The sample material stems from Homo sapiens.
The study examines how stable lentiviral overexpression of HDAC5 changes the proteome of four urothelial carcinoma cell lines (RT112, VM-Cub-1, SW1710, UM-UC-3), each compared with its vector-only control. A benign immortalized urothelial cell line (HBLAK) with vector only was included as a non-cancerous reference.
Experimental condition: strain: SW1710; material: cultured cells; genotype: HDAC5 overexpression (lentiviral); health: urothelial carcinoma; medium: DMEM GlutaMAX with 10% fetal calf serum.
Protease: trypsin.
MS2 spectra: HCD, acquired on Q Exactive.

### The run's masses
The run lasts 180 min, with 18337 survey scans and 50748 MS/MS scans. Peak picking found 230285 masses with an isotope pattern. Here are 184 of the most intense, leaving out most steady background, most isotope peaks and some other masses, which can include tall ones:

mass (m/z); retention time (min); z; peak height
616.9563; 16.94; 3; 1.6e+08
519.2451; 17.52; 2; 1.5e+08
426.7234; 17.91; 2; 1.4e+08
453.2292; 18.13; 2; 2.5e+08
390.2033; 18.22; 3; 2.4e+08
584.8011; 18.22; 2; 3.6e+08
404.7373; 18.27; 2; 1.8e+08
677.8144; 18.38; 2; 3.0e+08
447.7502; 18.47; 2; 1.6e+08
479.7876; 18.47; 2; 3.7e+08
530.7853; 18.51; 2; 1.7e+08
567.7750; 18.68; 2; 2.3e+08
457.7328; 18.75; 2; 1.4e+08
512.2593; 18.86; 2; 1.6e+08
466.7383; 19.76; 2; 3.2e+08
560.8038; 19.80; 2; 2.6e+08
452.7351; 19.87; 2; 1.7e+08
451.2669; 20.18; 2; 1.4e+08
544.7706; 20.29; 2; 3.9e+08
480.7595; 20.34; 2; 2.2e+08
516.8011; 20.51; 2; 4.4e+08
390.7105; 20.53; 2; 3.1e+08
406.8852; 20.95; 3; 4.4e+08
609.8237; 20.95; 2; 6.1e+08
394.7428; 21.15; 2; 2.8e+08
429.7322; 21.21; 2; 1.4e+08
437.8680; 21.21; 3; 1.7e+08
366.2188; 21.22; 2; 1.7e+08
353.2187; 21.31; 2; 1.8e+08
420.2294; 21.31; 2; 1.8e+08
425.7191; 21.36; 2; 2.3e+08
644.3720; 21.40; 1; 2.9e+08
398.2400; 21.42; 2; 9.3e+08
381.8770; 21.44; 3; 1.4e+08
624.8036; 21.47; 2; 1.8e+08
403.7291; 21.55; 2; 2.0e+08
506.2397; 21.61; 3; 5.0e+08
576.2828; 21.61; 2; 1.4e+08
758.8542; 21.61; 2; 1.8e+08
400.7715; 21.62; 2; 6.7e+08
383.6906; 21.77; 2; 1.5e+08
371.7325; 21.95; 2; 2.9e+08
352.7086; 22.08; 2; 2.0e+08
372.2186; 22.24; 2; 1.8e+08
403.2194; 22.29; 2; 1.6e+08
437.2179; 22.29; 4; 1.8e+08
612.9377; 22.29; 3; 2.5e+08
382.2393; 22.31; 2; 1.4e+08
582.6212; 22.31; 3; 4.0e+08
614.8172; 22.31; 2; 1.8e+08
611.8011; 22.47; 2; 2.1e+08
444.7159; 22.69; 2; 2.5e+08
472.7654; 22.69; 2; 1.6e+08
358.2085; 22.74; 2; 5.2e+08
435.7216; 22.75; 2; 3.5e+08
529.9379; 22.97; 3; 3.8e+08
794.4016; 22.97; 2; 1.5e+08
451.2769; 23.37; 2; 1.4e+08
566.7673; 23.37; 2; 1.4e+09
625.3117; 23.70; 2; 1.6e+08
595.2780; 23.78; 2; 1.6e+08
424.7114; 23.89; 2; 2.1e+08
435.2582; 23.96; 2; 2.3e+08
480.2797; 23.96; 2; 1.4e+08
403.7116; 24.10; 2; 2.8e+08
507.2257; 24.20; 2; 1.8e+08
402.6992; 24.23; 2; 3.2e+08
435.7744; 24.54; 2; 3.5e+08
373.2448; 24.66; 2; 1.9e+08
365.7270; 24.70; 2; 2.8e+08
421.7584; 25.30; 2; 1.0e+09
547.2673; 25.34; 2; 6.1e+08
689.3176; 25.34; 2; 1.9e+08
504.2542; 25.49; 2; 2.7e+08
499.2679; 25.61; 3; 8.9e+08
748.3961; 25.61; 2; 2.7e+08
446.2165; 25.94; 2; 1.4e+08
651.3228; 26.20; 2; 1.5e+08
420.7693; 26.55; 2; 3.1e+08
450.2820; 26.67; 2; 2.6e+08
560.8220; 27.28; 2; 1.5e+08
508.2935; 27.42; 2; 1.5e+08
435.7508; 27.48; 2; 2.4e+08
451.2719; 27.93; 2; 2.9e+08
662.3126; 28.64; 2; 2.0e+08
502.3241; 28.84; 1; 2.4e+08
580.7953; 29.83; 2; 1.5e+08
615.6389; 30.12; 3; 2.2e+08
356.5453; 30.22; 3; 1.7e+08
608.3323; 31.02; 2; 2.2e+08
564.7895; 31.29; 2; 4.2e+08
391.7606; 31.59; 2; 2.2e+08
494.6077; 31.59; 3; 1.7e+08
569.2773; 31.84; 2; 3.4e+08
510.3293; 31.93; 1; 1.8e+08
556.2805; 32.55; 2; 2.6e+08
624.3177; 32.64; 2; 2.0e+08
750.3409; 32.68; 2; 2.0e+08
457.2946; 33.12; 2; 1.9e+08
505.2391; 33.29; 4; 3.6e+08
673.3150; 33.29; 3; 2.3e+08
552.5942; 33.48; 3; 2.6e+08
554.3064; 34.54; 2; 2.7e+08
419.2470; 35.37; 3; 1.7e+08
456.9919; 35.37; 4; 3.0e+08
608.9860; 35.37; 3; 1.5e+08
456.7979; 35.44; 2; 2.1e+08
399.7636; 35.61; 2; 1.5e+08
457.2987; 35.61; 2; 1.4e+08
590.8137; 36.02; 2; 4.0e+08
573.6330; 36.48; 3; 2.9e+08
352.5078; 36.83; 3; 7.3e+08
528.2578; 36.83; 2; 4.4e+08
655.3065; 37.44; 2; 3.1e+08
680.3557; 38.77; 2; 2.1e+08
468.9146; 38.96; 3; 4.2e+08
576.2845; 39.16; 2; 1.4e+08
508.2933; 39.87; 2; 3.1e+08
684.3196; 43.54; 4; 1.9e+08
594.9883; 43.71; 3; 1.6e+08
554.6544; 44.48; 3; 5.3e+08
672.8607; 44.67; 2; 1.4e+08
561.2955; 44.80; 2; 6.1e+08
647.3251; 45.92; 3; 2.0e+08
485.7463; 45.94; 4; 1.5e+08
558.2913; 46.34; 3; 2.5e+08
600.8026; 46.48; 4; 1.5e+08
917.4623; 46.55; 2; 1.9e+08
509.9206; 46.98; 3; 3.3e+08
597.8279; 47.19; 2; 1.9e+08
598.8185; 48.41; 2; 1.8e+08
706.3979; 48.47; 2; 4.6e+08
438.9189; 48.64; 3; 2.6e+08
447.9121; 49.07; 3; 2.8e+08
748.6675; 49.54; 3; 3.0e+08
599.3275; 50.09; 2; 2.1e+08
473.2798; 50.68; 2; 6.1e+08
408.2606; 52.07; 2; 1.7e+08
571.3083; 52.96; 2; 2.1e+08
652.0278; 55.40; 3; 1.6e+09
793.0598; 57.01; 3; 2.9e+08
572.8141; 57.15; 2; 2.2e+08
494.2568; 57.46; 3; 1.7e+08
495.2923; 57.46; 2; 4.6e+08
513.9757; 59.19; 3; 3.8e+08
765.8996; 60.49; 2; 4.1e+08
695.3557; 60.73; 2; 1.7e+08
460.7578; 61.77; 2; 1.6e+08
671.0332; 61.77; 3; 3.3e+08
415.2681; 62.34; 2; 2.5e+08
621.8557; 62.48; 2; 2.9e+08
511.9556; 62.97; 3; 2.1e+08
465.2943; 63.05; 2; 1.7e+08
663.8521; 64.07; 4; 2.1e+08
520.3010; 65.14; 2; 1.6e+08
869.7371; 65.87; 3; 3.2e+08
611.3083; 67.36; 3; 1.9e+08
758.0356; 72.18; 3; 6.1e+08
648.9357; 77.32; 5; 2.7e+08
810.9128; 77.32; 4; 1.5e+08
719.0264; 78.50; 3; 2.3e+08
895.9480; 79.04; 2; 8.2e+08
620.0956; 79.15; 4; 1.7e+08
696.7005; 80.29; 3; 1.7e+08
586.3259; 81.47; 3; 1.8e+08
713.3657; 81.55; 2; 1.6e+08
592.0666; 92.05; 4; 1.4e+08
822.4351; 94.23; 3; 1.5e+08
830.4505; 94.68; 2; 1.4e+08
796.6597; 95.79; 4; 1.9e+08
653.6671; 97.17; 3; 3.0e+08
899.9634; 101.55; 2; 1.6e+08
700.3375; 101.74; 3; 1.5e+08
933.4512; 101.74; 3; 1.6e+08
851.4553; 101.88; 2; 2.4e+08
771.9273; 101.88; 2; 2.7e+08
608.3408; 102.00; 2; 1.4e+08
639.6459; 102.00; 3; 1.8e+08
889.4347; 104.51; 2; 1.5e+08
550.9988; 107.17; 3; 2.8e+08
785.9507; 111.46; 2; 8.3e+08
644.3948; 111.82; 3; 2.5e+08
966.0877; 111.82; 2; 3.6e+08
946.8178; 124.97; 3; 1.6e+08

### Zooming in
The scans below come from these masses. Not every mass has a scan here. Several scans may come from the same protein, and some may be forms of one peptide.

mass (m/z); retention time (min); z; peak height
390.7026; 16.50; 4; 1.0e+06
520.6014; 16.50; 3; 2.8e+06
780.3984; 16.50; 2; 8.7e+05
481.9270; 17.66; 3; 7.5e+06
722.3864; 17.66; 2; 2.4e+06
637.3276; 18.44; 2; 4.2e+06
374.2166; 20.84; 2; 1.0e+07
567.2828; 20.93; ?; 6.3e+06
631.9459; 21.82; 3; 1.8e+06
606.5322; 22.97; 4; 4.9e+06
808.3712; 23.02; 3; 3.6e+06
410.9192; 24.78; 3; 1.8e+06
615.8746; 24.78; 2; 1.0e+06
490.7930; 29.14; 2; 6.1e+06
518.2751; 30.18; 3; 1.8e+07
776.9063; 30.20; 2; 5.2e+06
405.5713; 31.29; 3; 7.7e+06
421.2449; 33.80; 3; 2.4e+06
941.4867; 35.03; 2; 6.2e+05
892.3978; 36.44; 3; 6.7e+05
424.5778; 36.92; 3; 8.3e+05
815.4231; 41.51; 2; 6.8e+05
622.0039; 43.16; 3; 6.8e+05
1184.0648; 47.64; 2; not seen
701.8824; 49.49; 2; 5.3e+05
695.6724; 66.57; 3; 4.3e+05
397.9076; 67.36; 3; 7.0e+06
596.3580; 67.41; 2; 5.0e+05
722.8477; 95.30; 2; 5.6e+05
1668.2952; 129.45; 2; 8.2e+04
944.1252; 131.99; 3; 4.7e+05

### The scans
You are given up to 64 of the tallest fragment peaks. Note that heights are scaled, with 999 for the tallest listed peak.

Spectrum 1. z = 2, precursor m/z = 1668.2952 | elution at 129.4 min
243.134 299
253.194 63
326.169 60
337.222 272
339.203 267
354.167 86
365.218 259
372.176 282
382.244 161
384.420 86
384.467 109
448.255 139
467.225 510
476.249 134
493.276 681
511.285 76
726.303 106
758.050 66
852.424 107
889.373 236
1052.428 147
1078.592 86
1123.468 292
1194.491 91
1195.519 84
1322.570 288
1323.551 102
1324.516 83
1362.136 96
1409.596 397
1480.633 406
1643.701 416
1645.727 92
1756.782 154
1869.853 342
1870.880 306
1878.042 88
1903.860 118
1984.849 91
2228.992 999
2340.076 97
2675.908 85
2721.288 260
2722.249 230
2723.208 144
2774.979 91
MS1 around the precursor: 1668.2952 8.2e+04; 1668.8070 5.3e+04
Matched peaks:
467.225 y3
726.303 y6
889.373 y7
1052.428 y8
1123.468 y9
1194.491 y10
1322.570 y12
1409.596 y13
1480.633 y14
1643.701 y15
1756.782 y16
1869.853 y17
2228.992 y20
2721.288 y25
243.134 b2
372.176 b3
2340.076 y21-17
354.167 b3-18
339.203 int(PLQ)
365.218 int(PGPL)
493.276 int(PGPLQ)
Proposed sequence: ELELEPGPLQPFDLLYASGAAAYYSGDYER at M+1
Est. probability: 0.98
Protein: Prolyl 3-hydroxylase 2 (P3H2, Q8IVL5)

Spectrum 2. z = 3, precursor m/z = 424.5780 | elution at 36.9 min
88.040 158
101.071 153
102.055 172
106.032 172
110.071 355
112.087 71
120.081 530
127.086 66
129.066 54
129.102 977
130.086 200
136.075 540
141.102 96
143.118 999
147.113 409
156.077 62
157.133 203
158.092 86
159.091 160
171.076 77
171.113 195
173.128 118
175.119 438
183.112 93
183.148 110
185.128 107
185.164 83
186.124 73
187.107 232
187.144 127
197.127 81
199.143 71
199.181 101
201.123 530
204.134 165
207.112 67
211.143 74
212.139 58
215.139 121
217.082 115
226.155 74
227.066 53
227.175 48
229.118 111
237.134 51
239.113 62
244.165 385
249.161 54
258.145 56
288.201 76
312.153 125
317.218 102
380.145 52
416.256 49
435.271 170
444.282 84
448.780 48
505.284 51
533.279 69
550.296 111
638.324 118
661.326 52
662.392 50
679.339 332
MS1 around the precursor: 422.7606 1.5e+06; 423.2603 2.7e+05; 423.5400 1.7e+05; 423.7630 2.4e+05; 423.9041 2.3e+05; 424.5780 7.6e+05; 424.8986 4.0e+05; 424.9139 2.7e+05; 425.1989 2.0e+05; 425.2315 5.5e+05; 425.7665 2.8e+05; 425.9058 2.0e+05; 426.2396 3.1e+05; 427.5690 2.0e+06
Matched peaks:
147.113 y1
244.165 y2
444.282 y4
171.113 b1
258.145 b4^2
129.102 y1-18
130.086 y1-17
226.155 y2-18
141.102 b2-18^2
143.118 a1
88.040 imm(D)
Proposed sequence: [Carbamidomethyl]-LKTDVDVSLPK
Est. probability: 0.85
Protein: Neuroblast differentiation-associated protein AHNAK (AHNAK, Q09666)

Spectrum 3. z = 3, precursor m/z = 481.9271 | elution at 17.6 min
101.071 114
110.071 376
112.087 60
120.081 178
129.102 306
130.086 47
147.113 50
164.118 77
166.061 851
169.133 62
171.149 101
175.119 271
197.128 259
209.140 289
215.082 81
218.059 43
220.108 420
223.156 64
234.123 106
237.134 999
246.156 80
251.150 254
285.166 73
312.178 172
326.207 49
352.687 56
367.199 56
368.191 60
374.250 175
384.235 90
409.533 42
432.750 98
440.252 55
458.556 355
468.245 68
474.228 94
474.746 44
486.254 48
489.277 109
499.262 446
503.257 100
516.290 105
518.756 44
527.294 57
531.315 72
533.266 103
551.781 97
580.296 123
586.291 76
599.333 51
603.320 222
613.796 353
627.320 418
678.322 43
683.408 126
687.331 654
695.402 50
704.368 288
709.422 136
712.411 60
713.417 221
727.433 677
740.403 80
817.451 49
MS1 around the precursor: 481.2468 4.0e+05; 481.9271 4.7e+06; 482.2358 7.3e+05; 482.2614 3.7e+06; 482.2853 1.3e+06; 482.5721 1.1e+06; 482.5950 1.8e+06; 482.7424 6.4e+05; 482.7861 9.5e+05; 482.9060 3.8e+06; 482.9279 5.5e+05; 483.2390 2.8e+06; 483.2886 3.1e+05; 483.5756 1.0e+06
Matched peaks:
175.119 y1
246.156 y2
374.250 y3
489.277 y4
603.320 y5
704.368 y6
352.687 y6^2
817.451 y7
285.166 b2
384.235 b3
499.262 b4
627.320 b5
740.403 b6
586.291 y5-17
712.411 a6
101.071 imm(Q)
112.087 imm(R-17)
Proposed sequence: RQVDQLTNDKAR
Est. probability: 0.99
Protein: Vimentin (VIM, P08670)

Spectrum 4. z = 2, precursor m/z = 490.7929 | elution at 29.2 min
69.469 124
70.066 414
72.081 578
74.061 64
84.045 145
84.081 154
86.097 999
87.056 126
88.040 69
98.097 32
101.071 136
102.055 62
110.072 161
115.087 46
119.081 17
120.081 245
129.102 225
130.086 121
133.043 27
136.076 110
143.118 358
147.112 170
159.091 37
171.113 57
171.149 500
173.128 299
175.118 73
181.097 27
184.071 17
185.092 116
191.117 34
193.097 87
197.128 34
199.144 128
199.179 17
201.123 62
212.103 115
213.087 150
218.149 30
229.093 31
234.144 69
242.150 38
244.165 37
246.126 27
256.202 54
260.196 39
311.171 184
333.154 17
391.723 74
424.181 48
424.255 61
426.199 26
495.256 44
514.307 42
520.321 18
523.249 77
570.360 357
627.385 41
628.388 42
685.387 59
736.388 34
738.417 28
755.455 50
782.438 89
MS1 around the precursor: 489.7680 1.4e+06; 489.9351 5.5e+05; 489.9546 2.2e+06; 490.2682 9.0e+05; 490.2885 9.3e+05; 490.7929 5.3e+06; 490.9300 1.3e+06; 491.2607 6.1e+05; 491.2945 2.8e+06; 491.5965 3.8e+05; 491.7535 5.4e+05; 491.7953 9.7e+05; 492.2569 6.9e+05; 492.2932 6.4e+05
Matched peaks:
147.112 y1
260.196 y2
570.360 y5
685.387 y6
782.438 y7
391.723 y7^2
199.144 b2
129.102 y1-18
130.086 y1-17
171.149 a2
185.092 int(PD-28)
197.128 int(VP)
212.103 int(PN)
213.087 int(PD)
311.171 int(PNV)
424.181 int(PDPN)
424.255 int(PNVI)
426.199 int(DPNV)
523.249 int(PDPNV)
70.066 imm(P)
72.081 imm(V)
84.081 imm(K-17)
86.097 imm(L/I)
87.056 imm(N)
88.040 imm(D)
Proposed sequence: VVPDPNVIK
Est. probability: 0.99
Protein: ATP-dependent RNA helicase DDX19A (DDX19A, Q9NUU7) (or a close relative)

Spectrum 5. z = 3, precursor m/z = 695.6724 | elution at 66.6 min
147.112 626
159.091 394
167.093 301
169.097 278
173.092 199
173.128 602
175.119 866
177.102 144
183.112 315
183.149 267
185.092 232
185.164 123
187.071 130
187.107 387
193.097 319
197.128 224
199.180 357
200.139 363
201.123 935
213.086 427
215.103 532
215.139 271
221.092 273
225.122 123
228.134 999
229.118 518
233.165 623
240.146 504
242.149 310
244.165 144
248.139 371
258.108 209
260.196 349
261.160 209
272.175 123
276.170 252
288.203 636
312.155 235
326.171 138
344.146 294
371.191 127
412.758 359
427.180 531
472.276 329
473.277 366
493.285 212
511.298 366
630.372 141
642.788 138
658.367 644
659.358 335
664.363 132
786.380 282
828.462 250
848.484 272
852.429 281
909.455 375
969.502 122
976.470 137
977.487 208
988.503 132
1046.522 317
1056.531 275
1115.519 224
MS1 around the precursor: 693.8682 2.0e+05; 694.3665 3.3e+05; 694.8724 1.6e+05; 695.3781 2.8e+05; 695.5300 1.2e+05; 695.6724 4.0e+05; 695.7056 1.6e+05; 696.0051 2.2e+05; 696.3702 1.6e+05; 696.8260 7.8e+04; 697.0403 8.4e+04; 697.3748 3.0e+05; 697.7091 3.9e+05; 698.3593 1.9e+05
Matched peaks:
147.112 y1
260.196 y2
852.429 y6
909.455 y7
1046.522 y8
786.380 y13^2
215.103 b2
187.107 a2
159.091 imm(W)
Proposed sequence: VDIDAPDVDVHGPDWH[Carbamidomethyl]LK
Est. probability: 0.35
Protein: Neuroblast differentiation-associated protein AHNAK (AHNAK, Q09666), if the peptide is right

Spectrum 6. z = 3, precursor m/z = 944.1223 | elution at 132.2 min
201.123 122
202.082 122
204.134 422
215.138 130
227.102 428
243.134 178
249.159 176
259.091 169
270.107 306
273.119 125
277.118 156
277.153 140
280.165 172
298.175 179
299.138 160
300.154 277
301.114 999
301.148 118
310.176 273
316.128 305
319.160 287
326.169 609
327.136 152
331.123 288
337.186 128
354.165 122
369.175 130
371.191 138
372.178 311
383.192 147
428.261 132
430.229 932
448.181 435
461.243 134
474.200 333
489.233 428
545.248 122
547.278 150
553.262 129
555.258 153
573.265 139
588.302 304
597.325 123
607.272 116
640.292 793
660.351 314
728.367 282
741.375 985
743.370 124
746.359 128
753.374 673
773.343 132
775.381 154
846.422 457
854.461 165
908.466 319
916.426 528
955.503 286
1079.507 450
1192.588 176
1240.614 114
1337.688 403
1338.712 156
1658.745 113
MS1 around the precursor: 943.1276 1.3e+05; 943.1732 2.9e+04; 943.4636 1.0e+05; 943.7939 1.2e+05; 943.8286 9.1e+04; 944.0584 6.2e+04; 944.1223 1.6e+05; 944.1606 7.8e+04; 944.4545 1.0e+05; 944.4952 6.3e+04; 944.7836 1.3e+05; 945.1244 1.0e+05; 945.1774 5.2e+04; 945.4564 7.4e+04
Matched peaks:
204.134 y2
319.160 y3
547.278 y5
660.351 y6
775.381 y7
846.422 y8
301.114 b2
448.181 b3
773.343 b6
301.148 y3-18
273.119 a2
280.165 int(VPT-18)
298.175 int(VPT)
300.154 int(ADI)
326.169 int(PEV)
489.233 int(PEVY)
588.302 int(PEVYV)
Proposed sequence: [Carbamidomethyl]-DQFPEVYVPTVFENYVADIEVDGK
Est. probability: 0.40
Protein: Transforming protein RhoA (RHOA, P61586), if the peptide is right

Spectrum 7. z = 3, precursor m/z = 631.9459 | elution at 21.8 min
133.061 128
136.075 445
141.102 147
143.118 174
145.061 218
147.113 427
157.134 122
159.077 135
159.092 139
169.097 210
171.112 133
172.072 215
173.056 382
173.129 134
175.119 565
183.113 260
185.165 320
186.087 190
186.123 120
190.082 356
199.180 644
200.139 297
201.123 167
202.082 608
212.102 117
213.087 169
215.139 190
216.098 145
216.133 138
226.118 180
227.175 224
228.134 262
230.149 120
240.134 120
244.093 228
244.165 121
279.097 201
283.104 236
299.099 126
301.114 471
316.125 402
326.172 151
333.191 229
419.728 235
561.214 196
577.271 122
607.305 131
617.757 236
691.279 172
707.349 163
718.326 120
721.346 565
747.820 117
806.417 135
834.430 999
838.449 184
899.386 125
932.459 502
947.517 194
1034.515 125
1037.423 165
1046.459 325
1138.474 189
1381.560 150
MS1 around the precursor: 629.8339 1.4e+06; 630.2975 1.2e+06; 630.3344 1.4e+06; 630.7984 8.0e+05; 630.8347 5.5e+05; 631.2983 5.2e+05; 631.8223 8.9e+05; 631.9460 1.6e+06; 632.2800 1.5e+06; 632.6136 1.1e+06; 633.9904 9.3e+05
Matched peaks:
1037.423 y8
1138.474 y9
1381.560 y11
691.279 y11^2
747.820 y12^2
173.056 b2
301.114 b3
283.104 b3-18
145.061 a2
Proposed sequence: DGQVINETSQH[Carbamidomethyl]HDDLE
Est. probability: 0.15
Other candidates: DGQVINETSQHH[Carbamidomethyl]DDLE, probability 0.15
The doubt is over which residue is modified.
Protein: Vimentin (VIM, P08670), if the peptide is right

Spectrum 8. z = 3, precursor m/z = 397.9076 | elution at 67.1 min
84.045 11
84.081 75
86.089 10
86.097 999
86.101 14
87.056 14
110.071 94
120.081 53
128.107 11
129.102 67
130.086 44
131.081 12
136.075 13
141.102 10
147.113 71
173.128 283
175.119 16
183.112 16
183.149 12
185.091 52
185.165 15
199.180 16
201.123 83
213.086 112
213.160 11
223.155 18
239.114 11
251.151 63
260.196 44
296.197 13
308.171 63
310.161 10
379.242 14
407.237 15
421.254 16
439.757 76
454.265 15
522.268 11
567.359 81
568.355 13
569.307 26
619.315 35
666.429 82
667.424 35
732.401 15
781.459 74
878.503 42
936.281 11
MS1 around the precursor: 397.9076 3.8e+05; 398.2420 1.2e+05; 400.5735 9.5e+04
Matched peaks:
147.113 y1
260.196 y2
567.359 y5
666.429 y6
781.459 y7
878.503 y8
439.757 y8^2
201.123 b2
129.102 y1-18
130.086 y1-17
379.242 y3-18
183.112 b2-18
296.197 b3-18
173.128 a2
185.091 int(PD-28)
213.086 int(PD)
223.155 int(LH-28)
251.151 int(LH)
308.171 int(GLH)
407.237 int(VGLH)
421.254 int(GLHL)
619.315 int(PDVGLH)
84.081 imm(K-17)
86.097 imm(L/I)
110.071 imm(H)
Proposed sequence: ISIPDVGLHLK
Est. probability: 0.99
Protein: Neuroblast differentiation-associated protein AHNAK (AHNAK, Q09666)

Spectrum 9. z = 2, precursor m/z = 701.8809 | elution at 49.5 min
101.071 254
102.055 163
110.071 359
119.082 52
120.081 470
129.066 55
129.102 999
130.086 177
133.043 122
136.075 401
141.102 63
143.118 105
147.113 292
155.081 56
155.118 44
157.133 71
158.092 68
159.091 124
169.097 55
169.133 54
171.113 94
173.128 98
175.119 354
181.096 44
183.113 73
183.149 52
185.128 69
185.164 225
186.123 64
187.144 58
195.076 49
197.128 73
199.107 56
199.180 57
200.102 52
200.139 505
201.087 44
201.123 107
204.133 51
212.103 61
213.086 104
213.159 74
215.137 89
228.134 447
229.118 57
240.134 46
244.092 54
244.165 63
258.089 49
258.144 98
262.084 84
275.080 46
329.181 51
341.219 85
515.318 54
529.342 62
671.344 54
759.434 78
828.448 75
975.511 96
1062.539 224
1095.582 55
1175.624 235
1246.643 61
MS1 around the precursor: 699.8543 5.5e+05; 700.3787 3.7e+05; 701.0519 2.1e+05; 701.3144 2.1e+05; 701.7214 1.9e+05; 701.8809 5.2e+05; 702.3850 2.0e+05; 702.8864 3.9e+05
Matched peaks:
175.119 y1
529.342 y5
759.434 y7
975.511 y9
1062.539 y10
1175.624 y11
228.134 b2
341.219 b3
158.092 y1-17
129.102 a1
200.139 a2
102.055 imm(E)
Proposed sequence: [Carbamidomethyl]-VALSSETEVALAR
Est. probability: 0.65
Protein: Microtubule-associated protein 4 (MAP4, P27816), if the peptide is right

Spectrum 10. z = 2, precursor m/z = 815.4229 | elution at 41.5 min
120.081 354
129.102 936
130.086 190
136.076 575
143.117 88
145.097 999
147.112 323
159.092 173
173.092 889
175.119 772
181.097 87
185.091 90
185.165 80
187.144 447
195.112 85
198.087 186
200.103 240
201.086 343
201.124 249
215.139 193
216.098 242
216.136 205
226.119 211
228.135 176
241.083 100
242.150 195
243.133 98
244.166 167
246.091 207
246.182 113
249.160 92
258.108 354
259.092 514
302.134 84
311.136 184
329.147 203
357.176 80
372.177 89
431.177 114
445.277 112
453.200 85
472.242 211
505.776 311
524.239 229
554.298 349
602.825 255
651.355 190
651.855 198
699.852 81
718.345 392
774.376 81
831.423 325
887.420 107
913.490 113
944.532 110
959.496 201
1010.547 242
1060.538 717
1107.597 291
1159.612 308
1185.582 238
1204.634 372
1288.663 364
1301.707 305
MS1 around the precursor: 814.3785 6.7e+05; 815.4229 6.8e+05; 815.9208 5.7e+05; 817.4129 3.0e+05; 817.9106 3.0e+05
Matched peaks:
175.119 y1
913.490 y7
1010.547 y8
505.776 y8^2
1107.597 y9
554.298 y9^2
1204.634 y10
602.825 y10^2
1301.707 y11
651.355 y11^2
201.086 b2
329.147 b3
311.136 b3-18
173.092 a2
159.092 imm(W)
651.855 y11^2+i
Proposed sequence: [Acetyl]-ASQPPPPPKPWETR
Est. probability: 0.99
Protein: Peroxisomal membrane protein PEX13 (PEX13, Q92968)

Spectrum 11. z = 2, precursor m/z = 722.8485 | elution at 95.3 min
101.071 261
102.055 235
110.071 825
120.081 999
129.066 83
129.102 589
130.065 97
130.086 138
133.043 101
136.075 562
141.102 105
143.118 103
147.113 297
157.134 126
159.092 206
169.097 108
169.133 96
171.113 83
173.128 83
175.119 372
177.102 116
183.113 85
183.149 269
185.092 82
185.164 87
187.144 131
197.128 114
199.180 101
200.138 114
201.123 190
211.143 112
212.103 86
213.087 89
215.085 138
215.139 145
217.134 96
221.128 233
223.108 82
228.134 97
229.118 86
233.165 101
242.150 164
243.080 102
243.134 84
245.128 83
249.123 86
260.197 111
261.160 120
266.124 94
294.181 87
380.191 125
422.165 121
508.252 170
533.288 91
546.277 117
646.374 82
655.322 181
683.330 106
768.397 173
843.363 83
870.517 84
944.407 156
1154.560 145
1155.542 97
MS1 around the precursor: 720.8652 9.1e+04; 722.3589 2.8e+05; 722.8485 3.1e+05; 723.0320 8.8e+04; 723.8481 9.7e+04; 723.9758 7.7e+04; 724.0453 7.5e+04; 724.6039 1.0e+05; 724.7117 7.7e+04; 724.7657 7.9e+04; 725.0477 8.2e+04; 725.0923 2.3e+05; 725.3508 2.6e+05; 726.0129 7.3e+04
Matched peaks:
147.113 y1
260.197 y2
533.288 y5
646.374 y6
243.080 b2
129.102 y1-18
130.086 y1-17
215.085 a2
101.071 imm(Q)
102.055 imm(E)
159.092 imm(W)
Proposed sequence: C[Pyro-carbamidomethyl]VNQWQLSGELK
Est. probability: 0.40
Protein: THO complex subunit 6 (THOC6, Q86W42), if the peptide is right

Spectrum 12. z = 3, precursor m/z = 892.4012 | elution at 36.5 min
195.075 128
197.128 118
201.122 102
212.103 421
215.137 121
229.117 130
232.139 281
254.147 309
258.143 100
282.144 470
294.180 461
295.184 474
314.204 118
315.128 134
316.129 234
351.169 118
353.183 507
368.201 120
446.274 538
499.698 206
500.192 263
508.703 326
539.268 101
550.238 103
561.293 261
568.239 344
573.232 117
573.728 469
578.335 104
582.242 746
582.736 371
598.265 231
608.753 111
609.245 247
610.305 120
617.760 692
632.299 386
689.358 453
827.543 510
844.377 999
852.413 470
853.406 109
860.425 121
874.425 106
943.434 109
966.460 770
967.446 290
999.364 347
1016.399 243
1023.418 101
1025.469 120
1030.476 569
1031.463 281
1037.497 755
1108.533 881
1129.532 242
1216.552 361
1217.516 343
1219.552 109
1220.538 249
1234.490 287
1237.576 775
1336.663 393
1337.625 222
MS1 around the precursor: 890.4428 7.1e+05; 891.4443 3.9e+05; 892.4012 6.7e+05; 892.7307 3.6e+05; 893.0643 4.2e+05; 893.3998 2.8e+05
Matched peaks: no ion series assigned
Proposed sequence: not identified

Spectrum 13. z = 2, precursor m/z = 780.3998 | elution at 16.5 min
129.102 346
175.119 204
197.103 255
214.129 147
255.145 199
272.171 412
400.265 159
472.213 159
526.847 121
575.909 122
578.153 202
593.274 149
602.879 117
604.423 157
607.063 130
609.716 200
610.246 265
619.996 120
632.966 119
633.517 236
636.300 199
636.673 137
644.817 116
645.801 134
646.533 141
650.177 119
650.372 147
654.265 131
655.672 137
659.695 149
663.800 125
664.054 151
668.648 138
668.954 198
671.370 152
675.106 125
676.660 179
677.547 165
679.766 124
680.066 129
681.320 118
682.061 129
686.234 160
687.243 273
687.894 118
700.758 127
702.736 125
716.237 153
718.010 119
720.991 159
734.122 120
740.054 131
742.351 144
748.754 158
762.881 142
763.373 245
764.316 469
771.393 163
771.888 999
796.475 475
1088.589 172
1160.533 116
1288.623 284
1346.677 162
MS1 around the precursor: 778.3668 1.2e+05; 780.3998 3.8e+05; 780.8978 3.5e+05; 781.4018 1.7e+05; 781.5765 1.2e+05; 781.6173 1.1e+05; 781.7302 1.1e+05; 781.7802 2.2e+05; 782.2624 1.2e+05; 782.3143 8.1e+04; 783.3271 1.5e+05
Matched peaks:
175.119 y1
272.171 y2
400.265 y3
796.475 y7
1088.589 y9
1346.677 y11
214.129 b2
472.213 b4
764.316 b6
1160.533 b10
1288.623 b11
644.817 b11^2
255.145 y2-17
197.103 b2-17
636.300 b11-17^2
771.393 precursor-18^2
771.888 precursor-17^2
Proposed sequence: GREEYEGPNKKPR
Est. probability: 0.99
Protein: Splicing factor, proline- and glutamine-rich (SFPQ, P23246)

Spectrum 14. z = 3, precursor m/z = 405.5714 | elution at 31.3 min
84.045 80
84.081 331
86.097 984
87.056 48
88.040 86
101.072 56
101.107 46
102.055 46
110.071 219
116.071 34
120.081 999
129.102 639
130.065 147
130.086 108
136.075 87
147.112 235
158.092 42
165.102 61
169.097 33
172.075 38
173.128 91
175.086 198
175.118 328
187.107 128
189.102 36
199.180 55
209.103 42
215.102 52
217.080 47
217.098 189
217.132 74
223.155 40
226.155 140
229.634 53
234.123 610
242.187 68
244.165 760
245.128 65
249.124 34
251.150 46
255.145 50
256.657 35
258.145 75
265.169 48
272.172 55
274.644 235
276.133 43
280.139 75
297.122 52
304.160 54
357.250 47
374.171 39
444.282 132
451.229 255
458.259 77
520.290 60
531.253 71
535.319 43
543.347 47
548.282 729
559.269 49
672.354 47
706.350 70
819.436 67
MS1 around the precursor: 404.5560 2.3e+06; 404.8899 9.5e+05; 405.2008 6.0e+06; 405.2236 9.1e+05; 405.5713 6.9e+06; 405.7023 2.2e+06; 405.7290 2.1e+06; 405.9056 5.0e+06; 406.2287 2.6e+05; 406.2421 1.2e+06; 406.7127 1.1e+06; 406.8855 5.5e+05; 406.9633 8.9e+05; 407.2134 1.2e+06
Compared with scan 2, the neutral mass is about 57.02 Da lighter. The peaks in common include that scan's y1, y2 and y4. Shifted by that mass, divided by the ion's charge: scan 2's b4^2 to 229.634.
Matched peaks:
147.112 y1
244.165 y2
357.250 y3
444.282 y4
543.347 y5
242.187 b2
458.259 b4
229.634 b4^2
672.354 b6
129.102 y1-18
130.086 y1-17
226.155 y2-18
84.081 imm(K-17)
86.097 imm(L/I)
88.040 imm(D)
101.107 imm(K)
Proposed sequence: LKTDVDVSLPK
Est. probability: 0.99
Protein: Neuroblast differentiation-associated protein AHNAK (AHNAK, Q09666)

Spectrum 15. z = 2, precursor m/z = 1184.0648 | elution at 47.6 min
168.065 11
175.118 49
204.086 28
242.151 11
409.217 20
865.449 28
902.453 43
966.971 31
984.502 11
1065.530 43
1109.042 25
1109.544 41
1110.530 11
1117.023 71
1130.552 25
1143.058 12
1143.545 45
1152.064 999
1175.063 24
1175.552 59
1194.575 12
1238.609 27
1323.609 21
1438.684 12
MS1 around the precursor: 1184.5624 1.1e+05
Matched peaks:
175.118 y1
409.217 y3
865.449 y7
1065.530 y9
1194.575 y10
1323.609 y11
242.151 b2
1438.684 b12-64
1152.064 precursor-64^2
1175.063 precursor-18^2
1175.552 precursor-17^2
Proposed sequence: LQEEM[Oxidation]LQREEAENTLQSFR
Est. probability: 0.90
Protein: Vimentin (VIM, P08670)

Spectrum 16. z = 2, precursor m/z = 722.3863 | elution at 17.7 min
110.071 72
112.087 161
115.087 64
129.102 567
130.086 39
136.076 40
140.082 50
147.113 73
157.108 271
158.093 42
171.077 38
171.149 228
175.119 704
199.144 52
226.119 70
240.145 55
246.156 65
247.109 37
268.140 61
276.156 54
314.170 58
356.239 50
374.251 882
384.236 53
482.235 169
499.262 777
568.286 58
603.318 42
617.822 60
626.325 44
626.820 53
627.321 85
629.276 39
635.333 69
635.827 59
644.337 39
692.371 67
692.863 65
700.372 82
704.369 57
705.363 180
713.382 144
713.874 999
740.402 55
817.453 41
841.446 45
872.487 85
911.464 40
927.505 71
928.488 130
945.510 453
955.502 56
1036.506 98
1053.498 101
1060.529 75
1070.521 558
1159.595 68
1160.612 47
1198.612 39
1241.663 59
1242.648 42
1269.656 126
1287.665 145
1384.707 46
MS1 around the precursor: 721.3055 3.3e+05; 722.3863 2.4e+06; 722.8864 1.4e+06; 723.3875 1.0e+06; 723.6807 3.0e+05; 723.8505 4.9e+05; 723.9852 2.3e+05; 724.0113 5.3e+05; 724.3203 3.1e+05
Same neutral mass as scan 3, at another charge and at about the same time. Shared peaks include scan 3's b5, b6, y1, y2, y3, y5, y6 and y7.
Matched peaks:
175.119 y1
246.156 y2
374.251 y3
603.318 y5
704.369 y6
817.453 y7
945.510 y8
1060.529 y9
1159.595 y10
1287.665 y11
644.337 y11^2
384.236 b3
499.262 b4
627.321 b5
740.402 b6
841.446 b7
955.502 b8
1070.521 b9
1198.612 b10
1269.656 b11
635.333 b11^2
157.108 y1-18
158.093 y1-17
927.505 y8-18
928.488 y8-17
635.827 y11-17^2
268.140 b2-17
482.235 b4-17
1053.498 b9-17
626.325 b11-18^2
626.820 b11-17^2
356.239 a3
1241.663 a11
713.382 precursor-18^2
713.874 precursor-17^2
112.087 imm(R-17)
Proposed sequence: RQVDQLTNDKAR
Est. probability: 0.99
Protein: Vimentin (VIM, P08670)

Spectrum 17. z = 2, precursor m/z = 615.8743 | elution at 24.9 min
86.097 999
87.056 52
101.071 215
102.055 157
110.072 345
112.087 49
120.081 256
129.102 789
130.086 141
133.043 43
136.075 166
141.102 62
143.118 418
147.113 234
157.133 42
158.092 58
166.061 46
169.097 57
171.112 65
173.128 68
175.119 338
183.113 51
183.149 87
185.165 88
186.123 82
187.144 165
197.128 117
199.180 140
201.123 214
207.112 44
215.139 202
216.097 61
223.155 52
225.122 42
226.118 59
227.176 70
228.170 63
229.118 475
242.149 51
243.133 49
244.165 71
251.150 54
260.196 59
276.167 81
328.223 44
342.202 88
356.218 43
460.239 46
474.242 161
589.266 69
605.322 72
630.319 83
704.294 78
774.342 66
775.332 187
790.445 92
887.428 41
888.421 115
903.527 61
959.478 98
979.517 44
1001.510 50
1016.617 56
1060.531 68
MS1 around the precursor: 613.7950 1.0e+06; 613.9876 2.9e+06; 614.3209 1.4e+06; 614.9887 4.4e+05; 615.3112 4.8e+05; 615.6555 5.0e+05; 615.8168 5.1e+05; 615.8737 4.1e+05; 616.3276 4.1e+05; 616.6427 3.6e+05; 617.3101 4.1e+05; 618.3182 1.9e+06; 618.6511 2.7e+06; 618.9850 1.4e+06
Matched peaks:
175.119 y1
276.167 y2
605.322 y5
790.445 y6
903.527 y7
1016.617 y8
215.139 b2
328.223 b3
158.092 y1-17
197.128 b2-18
187.144 a2
86.097 imm(L/I)
102.055 imm(E)
112.087 imm(R-17)
Proposed sequence: TLLIK[Carbamidomethyl]TVETR
Est. probability: 0.90
Protein: Vimentin (VIM, P08670)

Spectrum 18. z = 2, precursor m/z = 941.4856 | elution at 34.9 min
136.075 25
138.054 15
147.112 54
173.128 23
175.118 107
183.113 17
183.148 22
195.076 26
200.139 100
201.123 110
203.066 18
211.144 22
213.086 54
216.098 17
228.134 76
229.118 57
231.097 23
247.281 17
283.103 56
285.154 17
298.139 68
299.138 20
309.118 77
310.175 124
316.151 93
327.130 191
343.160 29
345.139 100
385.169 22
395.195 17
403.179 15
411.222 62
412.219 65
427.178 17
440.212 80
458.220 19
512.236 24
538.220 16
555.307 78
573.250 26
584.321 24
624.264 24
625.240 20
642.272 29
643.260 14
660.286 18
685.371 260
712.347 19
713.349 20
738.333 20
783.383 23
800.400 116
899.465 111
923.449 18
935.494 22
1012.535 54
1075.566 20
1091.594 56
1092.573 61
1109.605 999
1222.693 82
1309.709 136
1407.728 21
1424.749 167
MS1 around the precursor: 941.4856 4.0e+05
Matched peaks:
175.118 y1
584.321 y4
685.371 y5
800.400 y6
899.465 y7
1012.535 y8
1109.605 y9
555.307 y9^2
1222.693 y10
1309.709 y11
1424.749 y12
231.097 b2
345.139 b3
458.220 b4
573.250 b5
660.286 b6
783.383 y6-17
1091.594 y9-18
1092.573 y9-17
1407.728 y12-17
213.086 b2-18
327.130 b3-18
440.212 b4-18
642.272 b6-18
643.260 b6-17
173.128 int(SL-28)
183.113 int(SL-18)
183.148 int(LP-28)
200.139 int(NL-28)
201.123 int(SL)
203.066 int(DS)
211.144 int(LP)
216.098 int(TN)
228.134 int(NL)
229.118 int(LD)
298.139 int(LDS-18)
316.151 int(LDS)
343.160 int(NLD)
Proposed sequence: ETNLDSLPLVDTH[Carbamidomethyl]SKR
Est. probability: 0.50
Other candidates: ETNLDSLPLVDTHSK[Carbamidomethyl]R, probability 0.25
The doubt is over which residue is modified.
Protein: Vimentin (VIM, P08670), if the peptide is right

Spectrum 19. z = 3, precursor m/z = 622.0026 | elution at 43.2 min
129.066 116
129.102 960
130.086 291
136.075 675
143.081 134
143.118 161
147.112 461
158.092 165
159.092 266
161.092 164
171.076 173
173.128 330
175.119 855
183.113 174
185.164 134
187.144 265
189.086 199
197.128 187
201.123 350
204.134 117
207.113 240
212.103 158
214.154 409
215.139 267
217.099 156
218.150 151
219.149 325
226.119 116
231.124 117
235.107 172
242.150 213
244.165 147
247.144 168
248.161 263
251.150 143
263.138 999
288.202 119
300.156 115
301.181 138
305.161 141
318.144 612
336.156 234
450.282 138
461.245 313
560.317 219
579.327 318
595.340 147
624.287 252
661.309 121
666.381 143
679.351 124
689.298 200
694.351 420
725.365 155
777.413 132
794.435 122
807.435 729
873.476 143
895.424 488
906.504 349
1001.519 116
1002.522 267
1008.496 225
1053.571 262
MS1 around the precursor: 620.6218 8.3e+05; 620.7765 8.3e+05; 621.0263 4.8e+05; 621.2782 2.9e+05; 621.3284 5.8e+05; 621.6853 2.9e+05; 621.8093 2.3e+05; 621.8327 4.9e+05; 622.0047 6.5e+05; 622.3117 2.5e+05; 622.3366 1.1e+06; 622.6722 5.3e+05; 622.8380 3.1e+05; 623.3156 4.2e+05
Matched peaks:
147.112 y1
248.161 y2
595.340 y5
666.381 y6
794.435 y7
129.102 y1-18
130.086 y1-17
777.413 y7-17
624.287 b5-18
Proposed sequence: FNDKHITTLQASFLTK
Est. probability: 0.90
Protein: Ras-related protein Rab-21 (RAB21, Q9UL25)
Likely co-fragmented peptide: STFVLDEFKR (2+, m/z 621.33): y1 175.119, b2 189.086, b3 336.156, y3 450.282, y4 579.327, y5 694.351, y6 807.435, y7 906.504, y8 1053.571

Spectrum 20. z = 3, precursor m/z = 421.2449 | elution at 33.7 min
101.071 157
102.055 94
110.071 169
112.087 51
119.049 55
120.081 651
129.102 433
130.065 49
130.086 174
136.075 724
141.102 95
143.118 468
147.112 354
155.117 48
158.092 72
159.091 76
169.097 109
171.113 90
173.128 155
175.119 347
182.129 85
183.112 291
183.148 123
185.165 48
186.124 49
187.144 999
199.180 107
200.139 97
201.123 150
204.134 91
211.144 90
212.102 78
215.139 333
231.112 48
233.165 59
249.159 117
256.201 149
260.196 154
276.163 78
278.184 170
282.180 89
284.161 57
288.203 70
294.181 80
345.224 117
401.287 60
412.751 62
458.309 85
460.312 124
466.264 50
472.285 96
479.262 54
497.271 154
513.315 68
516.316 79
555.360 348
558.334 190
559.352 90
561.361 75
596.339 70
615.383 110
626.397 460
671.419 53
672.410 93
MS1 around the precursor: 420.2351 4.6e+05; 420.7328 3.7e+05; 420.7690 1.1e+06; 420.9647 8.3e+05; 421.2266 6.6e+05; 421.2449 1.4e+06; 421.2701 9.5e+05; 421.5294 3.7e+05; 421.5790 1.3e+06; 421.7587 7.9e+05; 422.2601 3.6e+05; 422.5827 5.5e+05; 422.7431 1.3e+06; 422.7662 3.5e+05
Matched peaks: no ion series assigned
Proposed sequence: none found

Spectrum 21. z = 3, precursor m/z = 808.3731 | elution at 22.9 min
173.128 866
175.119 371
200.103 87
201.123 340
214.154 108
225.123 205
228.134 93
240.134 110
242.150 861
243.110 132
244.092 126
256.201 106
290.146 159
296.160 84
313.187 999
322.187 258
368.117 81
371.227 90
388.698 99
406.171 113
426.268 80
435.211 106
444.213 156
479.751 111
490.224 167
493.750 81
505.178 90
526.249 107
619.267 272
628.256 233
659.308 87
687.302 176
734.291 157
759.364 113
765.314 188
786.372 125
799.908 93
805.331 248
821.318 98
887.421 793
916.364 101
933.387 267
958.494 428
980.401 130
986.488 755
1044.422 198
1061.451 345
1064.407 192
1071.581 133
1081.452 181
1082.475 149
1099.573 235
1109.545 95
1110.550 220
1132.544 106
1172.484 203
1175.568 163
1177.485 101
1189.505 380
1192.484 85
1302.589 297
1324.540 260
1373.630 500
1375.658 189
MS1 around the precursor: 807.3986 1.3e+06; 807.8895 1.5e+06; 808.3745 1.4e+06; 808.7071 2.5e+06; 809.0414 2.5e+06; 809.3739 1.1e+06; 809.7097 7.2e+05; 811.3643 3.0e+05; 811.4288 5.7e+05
Matched peaks:
628.256 y5
765.314 y6
980.401 y8
1081.452 y9
1324.540 y11
201.123 b2
759.364 b7
887.421 b8
444.213 b8^2
986.488 b9
493.750 b9^2
1099.573 b10
1192.484 y10-18
435.211 b8-18^2
173.128 a2
958.494 a9
1071.581 a10
368.117 int(HDD)
505.178 int(HHDD)
Proposed sequence: TVETRDGQVINETSQHHDDLE
Est. probability: 0.90
Protein: Vimentin (VIM, P08670)

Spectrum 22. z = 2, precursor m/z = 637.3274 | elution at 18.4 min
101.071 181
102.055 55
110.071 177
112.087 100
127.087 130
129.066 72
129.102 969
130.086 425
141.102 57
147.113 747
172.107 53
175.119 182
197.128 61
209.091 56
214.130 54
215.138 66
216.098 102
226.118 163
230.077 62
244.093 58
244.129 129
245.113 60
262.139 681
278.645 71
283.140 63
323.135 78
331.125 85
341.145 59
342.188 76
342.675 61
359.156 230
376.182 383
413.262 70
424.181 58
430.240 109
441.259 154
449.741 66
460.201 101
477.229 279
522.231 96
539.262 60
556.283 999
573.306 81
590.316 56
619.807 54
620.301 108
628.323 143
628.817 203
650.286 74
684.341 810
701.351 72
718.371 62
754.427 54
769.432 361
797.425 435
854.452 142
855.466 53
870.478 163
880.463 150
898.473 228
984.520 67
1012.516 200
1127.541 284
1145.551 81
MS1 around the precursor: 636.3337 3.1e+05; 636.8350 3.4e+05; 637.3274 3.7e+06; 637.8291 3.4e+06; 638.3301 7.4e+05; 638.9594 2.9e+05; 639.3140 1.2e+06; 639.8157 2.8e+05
Matched peaks:
147.113 y1
262.139 y2
376.182 y3
477.229 y4
590.316 y5
718.371 y6
214.130 b1
342.188 b2
441.259 b3
556.283 b4
684.341 b5
342.675 b5^2
797.425 b6
898.473 b7
449.741 b7^2
1012.516 b8
1127.541 b9
129.102 y1-18
130.086 y1-17
244.129 y2-18
245.113 y2-17
359.156 y3-17
460.201 y4-17
701.351 y6-17
880.463 b7-18
413.262 a3
769.432 a6
870.478 a7
984.520 a8
628.323 precursor-18^2
628.817 precursor-17^2
197.128 int(LT-18)
215.138 int(LT)
216.098 int(TN)
230.077 int(ND)
244.093 int(DQ)
331.125 int(TND)
101.071 imm(Q)
112.087 imm(R-17)
Proposed sequence: [Carbamidomethyl]-RQVDQLTNDK
Est. probability: 0.90
Protein: Vimentin (VIM, P08670)

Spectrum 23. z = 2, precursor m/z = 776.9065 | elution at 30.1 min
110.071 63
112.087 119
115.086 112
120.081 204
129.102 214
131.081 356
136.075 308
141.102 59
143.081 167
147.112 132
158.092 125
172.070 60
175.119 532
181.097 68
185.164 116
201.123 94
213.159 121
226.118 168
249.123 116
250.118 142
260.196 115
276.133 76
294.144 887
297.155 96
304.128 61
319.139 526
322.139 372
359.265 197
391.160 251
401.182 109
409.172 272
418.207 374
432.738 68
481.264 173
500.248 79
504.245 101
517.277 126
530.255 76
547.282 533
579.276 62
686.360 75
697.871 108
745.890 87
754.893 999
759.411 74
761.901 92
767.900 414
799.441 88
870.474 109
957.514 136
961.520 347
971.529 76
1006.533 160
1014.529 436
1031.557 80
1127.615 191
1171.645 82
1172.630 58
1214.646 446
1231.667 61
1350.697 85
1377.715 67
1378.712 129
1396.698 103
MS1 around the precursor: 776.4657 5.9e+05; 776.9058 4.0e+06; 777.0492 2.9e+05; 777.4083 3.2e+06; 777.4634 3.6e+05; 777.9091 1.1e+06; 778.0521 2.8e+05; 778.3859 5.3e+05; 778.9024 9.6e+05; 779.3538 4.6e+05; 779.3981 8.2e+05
Matched peaks:
175.119 y1
547.282 y5
1031.557 y10
1231.667 y12
697.871 y13^2
322.139 b2
409.172 b3
579.276 b5
1006.533 b9
158.092 y1-17
530.255 y5-17
686.360 y6-17
799.441 y7-17
870.474 y8-17
957.514 y9-17
1014.529 y10-17
1127.615 y11-17
1214.646 y12-17
1377.715 y13-17
304.128 b2-18
391.160 b3-18
504.245 b4-18
131.081 a1
294.144 a2
767.900 precursor-18^2
201.123 int(SL)
112.087 imm(R-17)
136.075 imm(Y)
Proposed sequence: [Carbamidomethyl]-TYSLGSALRPSTSR
Est. probability: 0.90
Protein: Vimentin (VIM, P08670)

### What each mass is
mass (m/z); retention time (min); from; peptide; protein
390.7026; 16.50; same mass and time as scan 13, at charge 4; GREEYEGPNKKPR; SFPQ
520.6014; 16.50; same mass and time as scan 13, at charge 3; GREEYEGPNKKPR; SFPQ
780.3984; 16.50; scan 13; GREEYEGPNKKPR; SFPQ
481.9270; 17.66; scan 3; RQVDQLTNDKAR; VIM
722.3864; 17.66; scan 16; RQVDQLTNDKAR; VIM
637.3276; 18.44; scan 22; [Carbamidomethyl]-RQVDQLTNDK; VIM
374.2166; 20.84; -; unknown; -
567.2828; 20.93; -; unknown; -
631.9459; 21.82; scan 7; DGQVINETSQH[Carbamidomethyl]HDDLE (only a guess); VIM, if the peptide is right
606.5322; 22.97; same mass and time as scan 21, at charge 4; TVETRDGQVINETSQHHDDLE; VIM
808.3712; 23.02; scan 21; TVETRDGQVINETSQHHDDLE; VIM
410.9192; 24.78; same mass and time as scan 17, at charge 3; TLLIK[Carbamidomethyl]TVETR; VIM
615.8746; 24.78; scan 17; TLLIK[Carbamidomethyl]TVETR; VIM
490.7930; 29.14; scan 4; VVPDPNVIK; DDX19A (or a close relative)
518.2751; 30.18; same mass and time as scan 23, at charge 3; [Carbamidomethyl]-TYSLGSALRPSTSR; VIM
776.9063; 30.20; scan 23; [Carbamidomethyl]-TYSLGSALRPSTSR; VIM
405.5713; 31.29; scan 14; LKTDVDVSLPK; AHNAK
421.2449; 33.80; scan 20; unknown; -
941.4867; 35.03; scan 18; ETNLDSLPLVDTH[Carbamidomethyl]SKR (uncertain); VIM, if the peptide is right
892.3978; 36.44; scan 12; unknown; -
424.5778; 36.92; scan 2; [Carbamidomethyl]-LKTDVDVSLPK; AHNAK
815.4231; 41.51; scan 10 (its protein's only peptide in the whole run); [Acetyl]-ASQPPPPPKPWETR; PEX13 (rests on one peptide)
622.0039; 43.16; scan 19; FNDKHITTLQASFLTK; RAB21
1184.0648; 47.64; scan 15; LQEEM[Oxidation]LQREEAENTLQSFR; VIM
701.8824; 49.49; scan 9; [Carbamidomethyl]-VALSSETEVALAR (uncertain); MAP4, if the peptide is right
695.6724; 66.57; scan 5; VDIDAPDVDVHGPDWH[Carbamidomethyl]LK (only a guess); AHNAK, if the peptide is right
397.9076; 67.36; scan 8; ISIPDVGLHLK; AHNAK
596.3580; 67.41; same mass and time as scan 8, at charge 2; ISIPDVGLHLK; AHNAK
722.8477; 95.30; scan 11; C[Pyro-carbamidomethyl]VNQWQLSGELK (only a guess); THOC6, if the peptide is right
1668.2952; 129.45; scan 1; ELELEPGPLQPFDLLYASGAAAYYSGDYER at M+1; P3H2
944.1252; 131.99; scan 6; [Carbamidomethyl]-DQFPEVYVPTVFENYVADIEVDGK (only a guess); RHOA, if the peptide is right

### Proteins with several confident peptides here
- Scans 2, 8 and 14: 2 peptides of Neuroblast differentiation-associated protein AHNAK (AHNAK, Q09666). These scans cover residues 1451-1461 and 1593-1603 of its 5890 residues. Scan 5 may belong here too.
- Scans 3, 15, 16, 17, 21, 22 and 23: 6 peptides of Vimentin (VIM, P08670). These scans cover residues 37-50, 159-170, 189-207 and 441-466 of its 466 residues. Scans 7 and 18 may belong here too.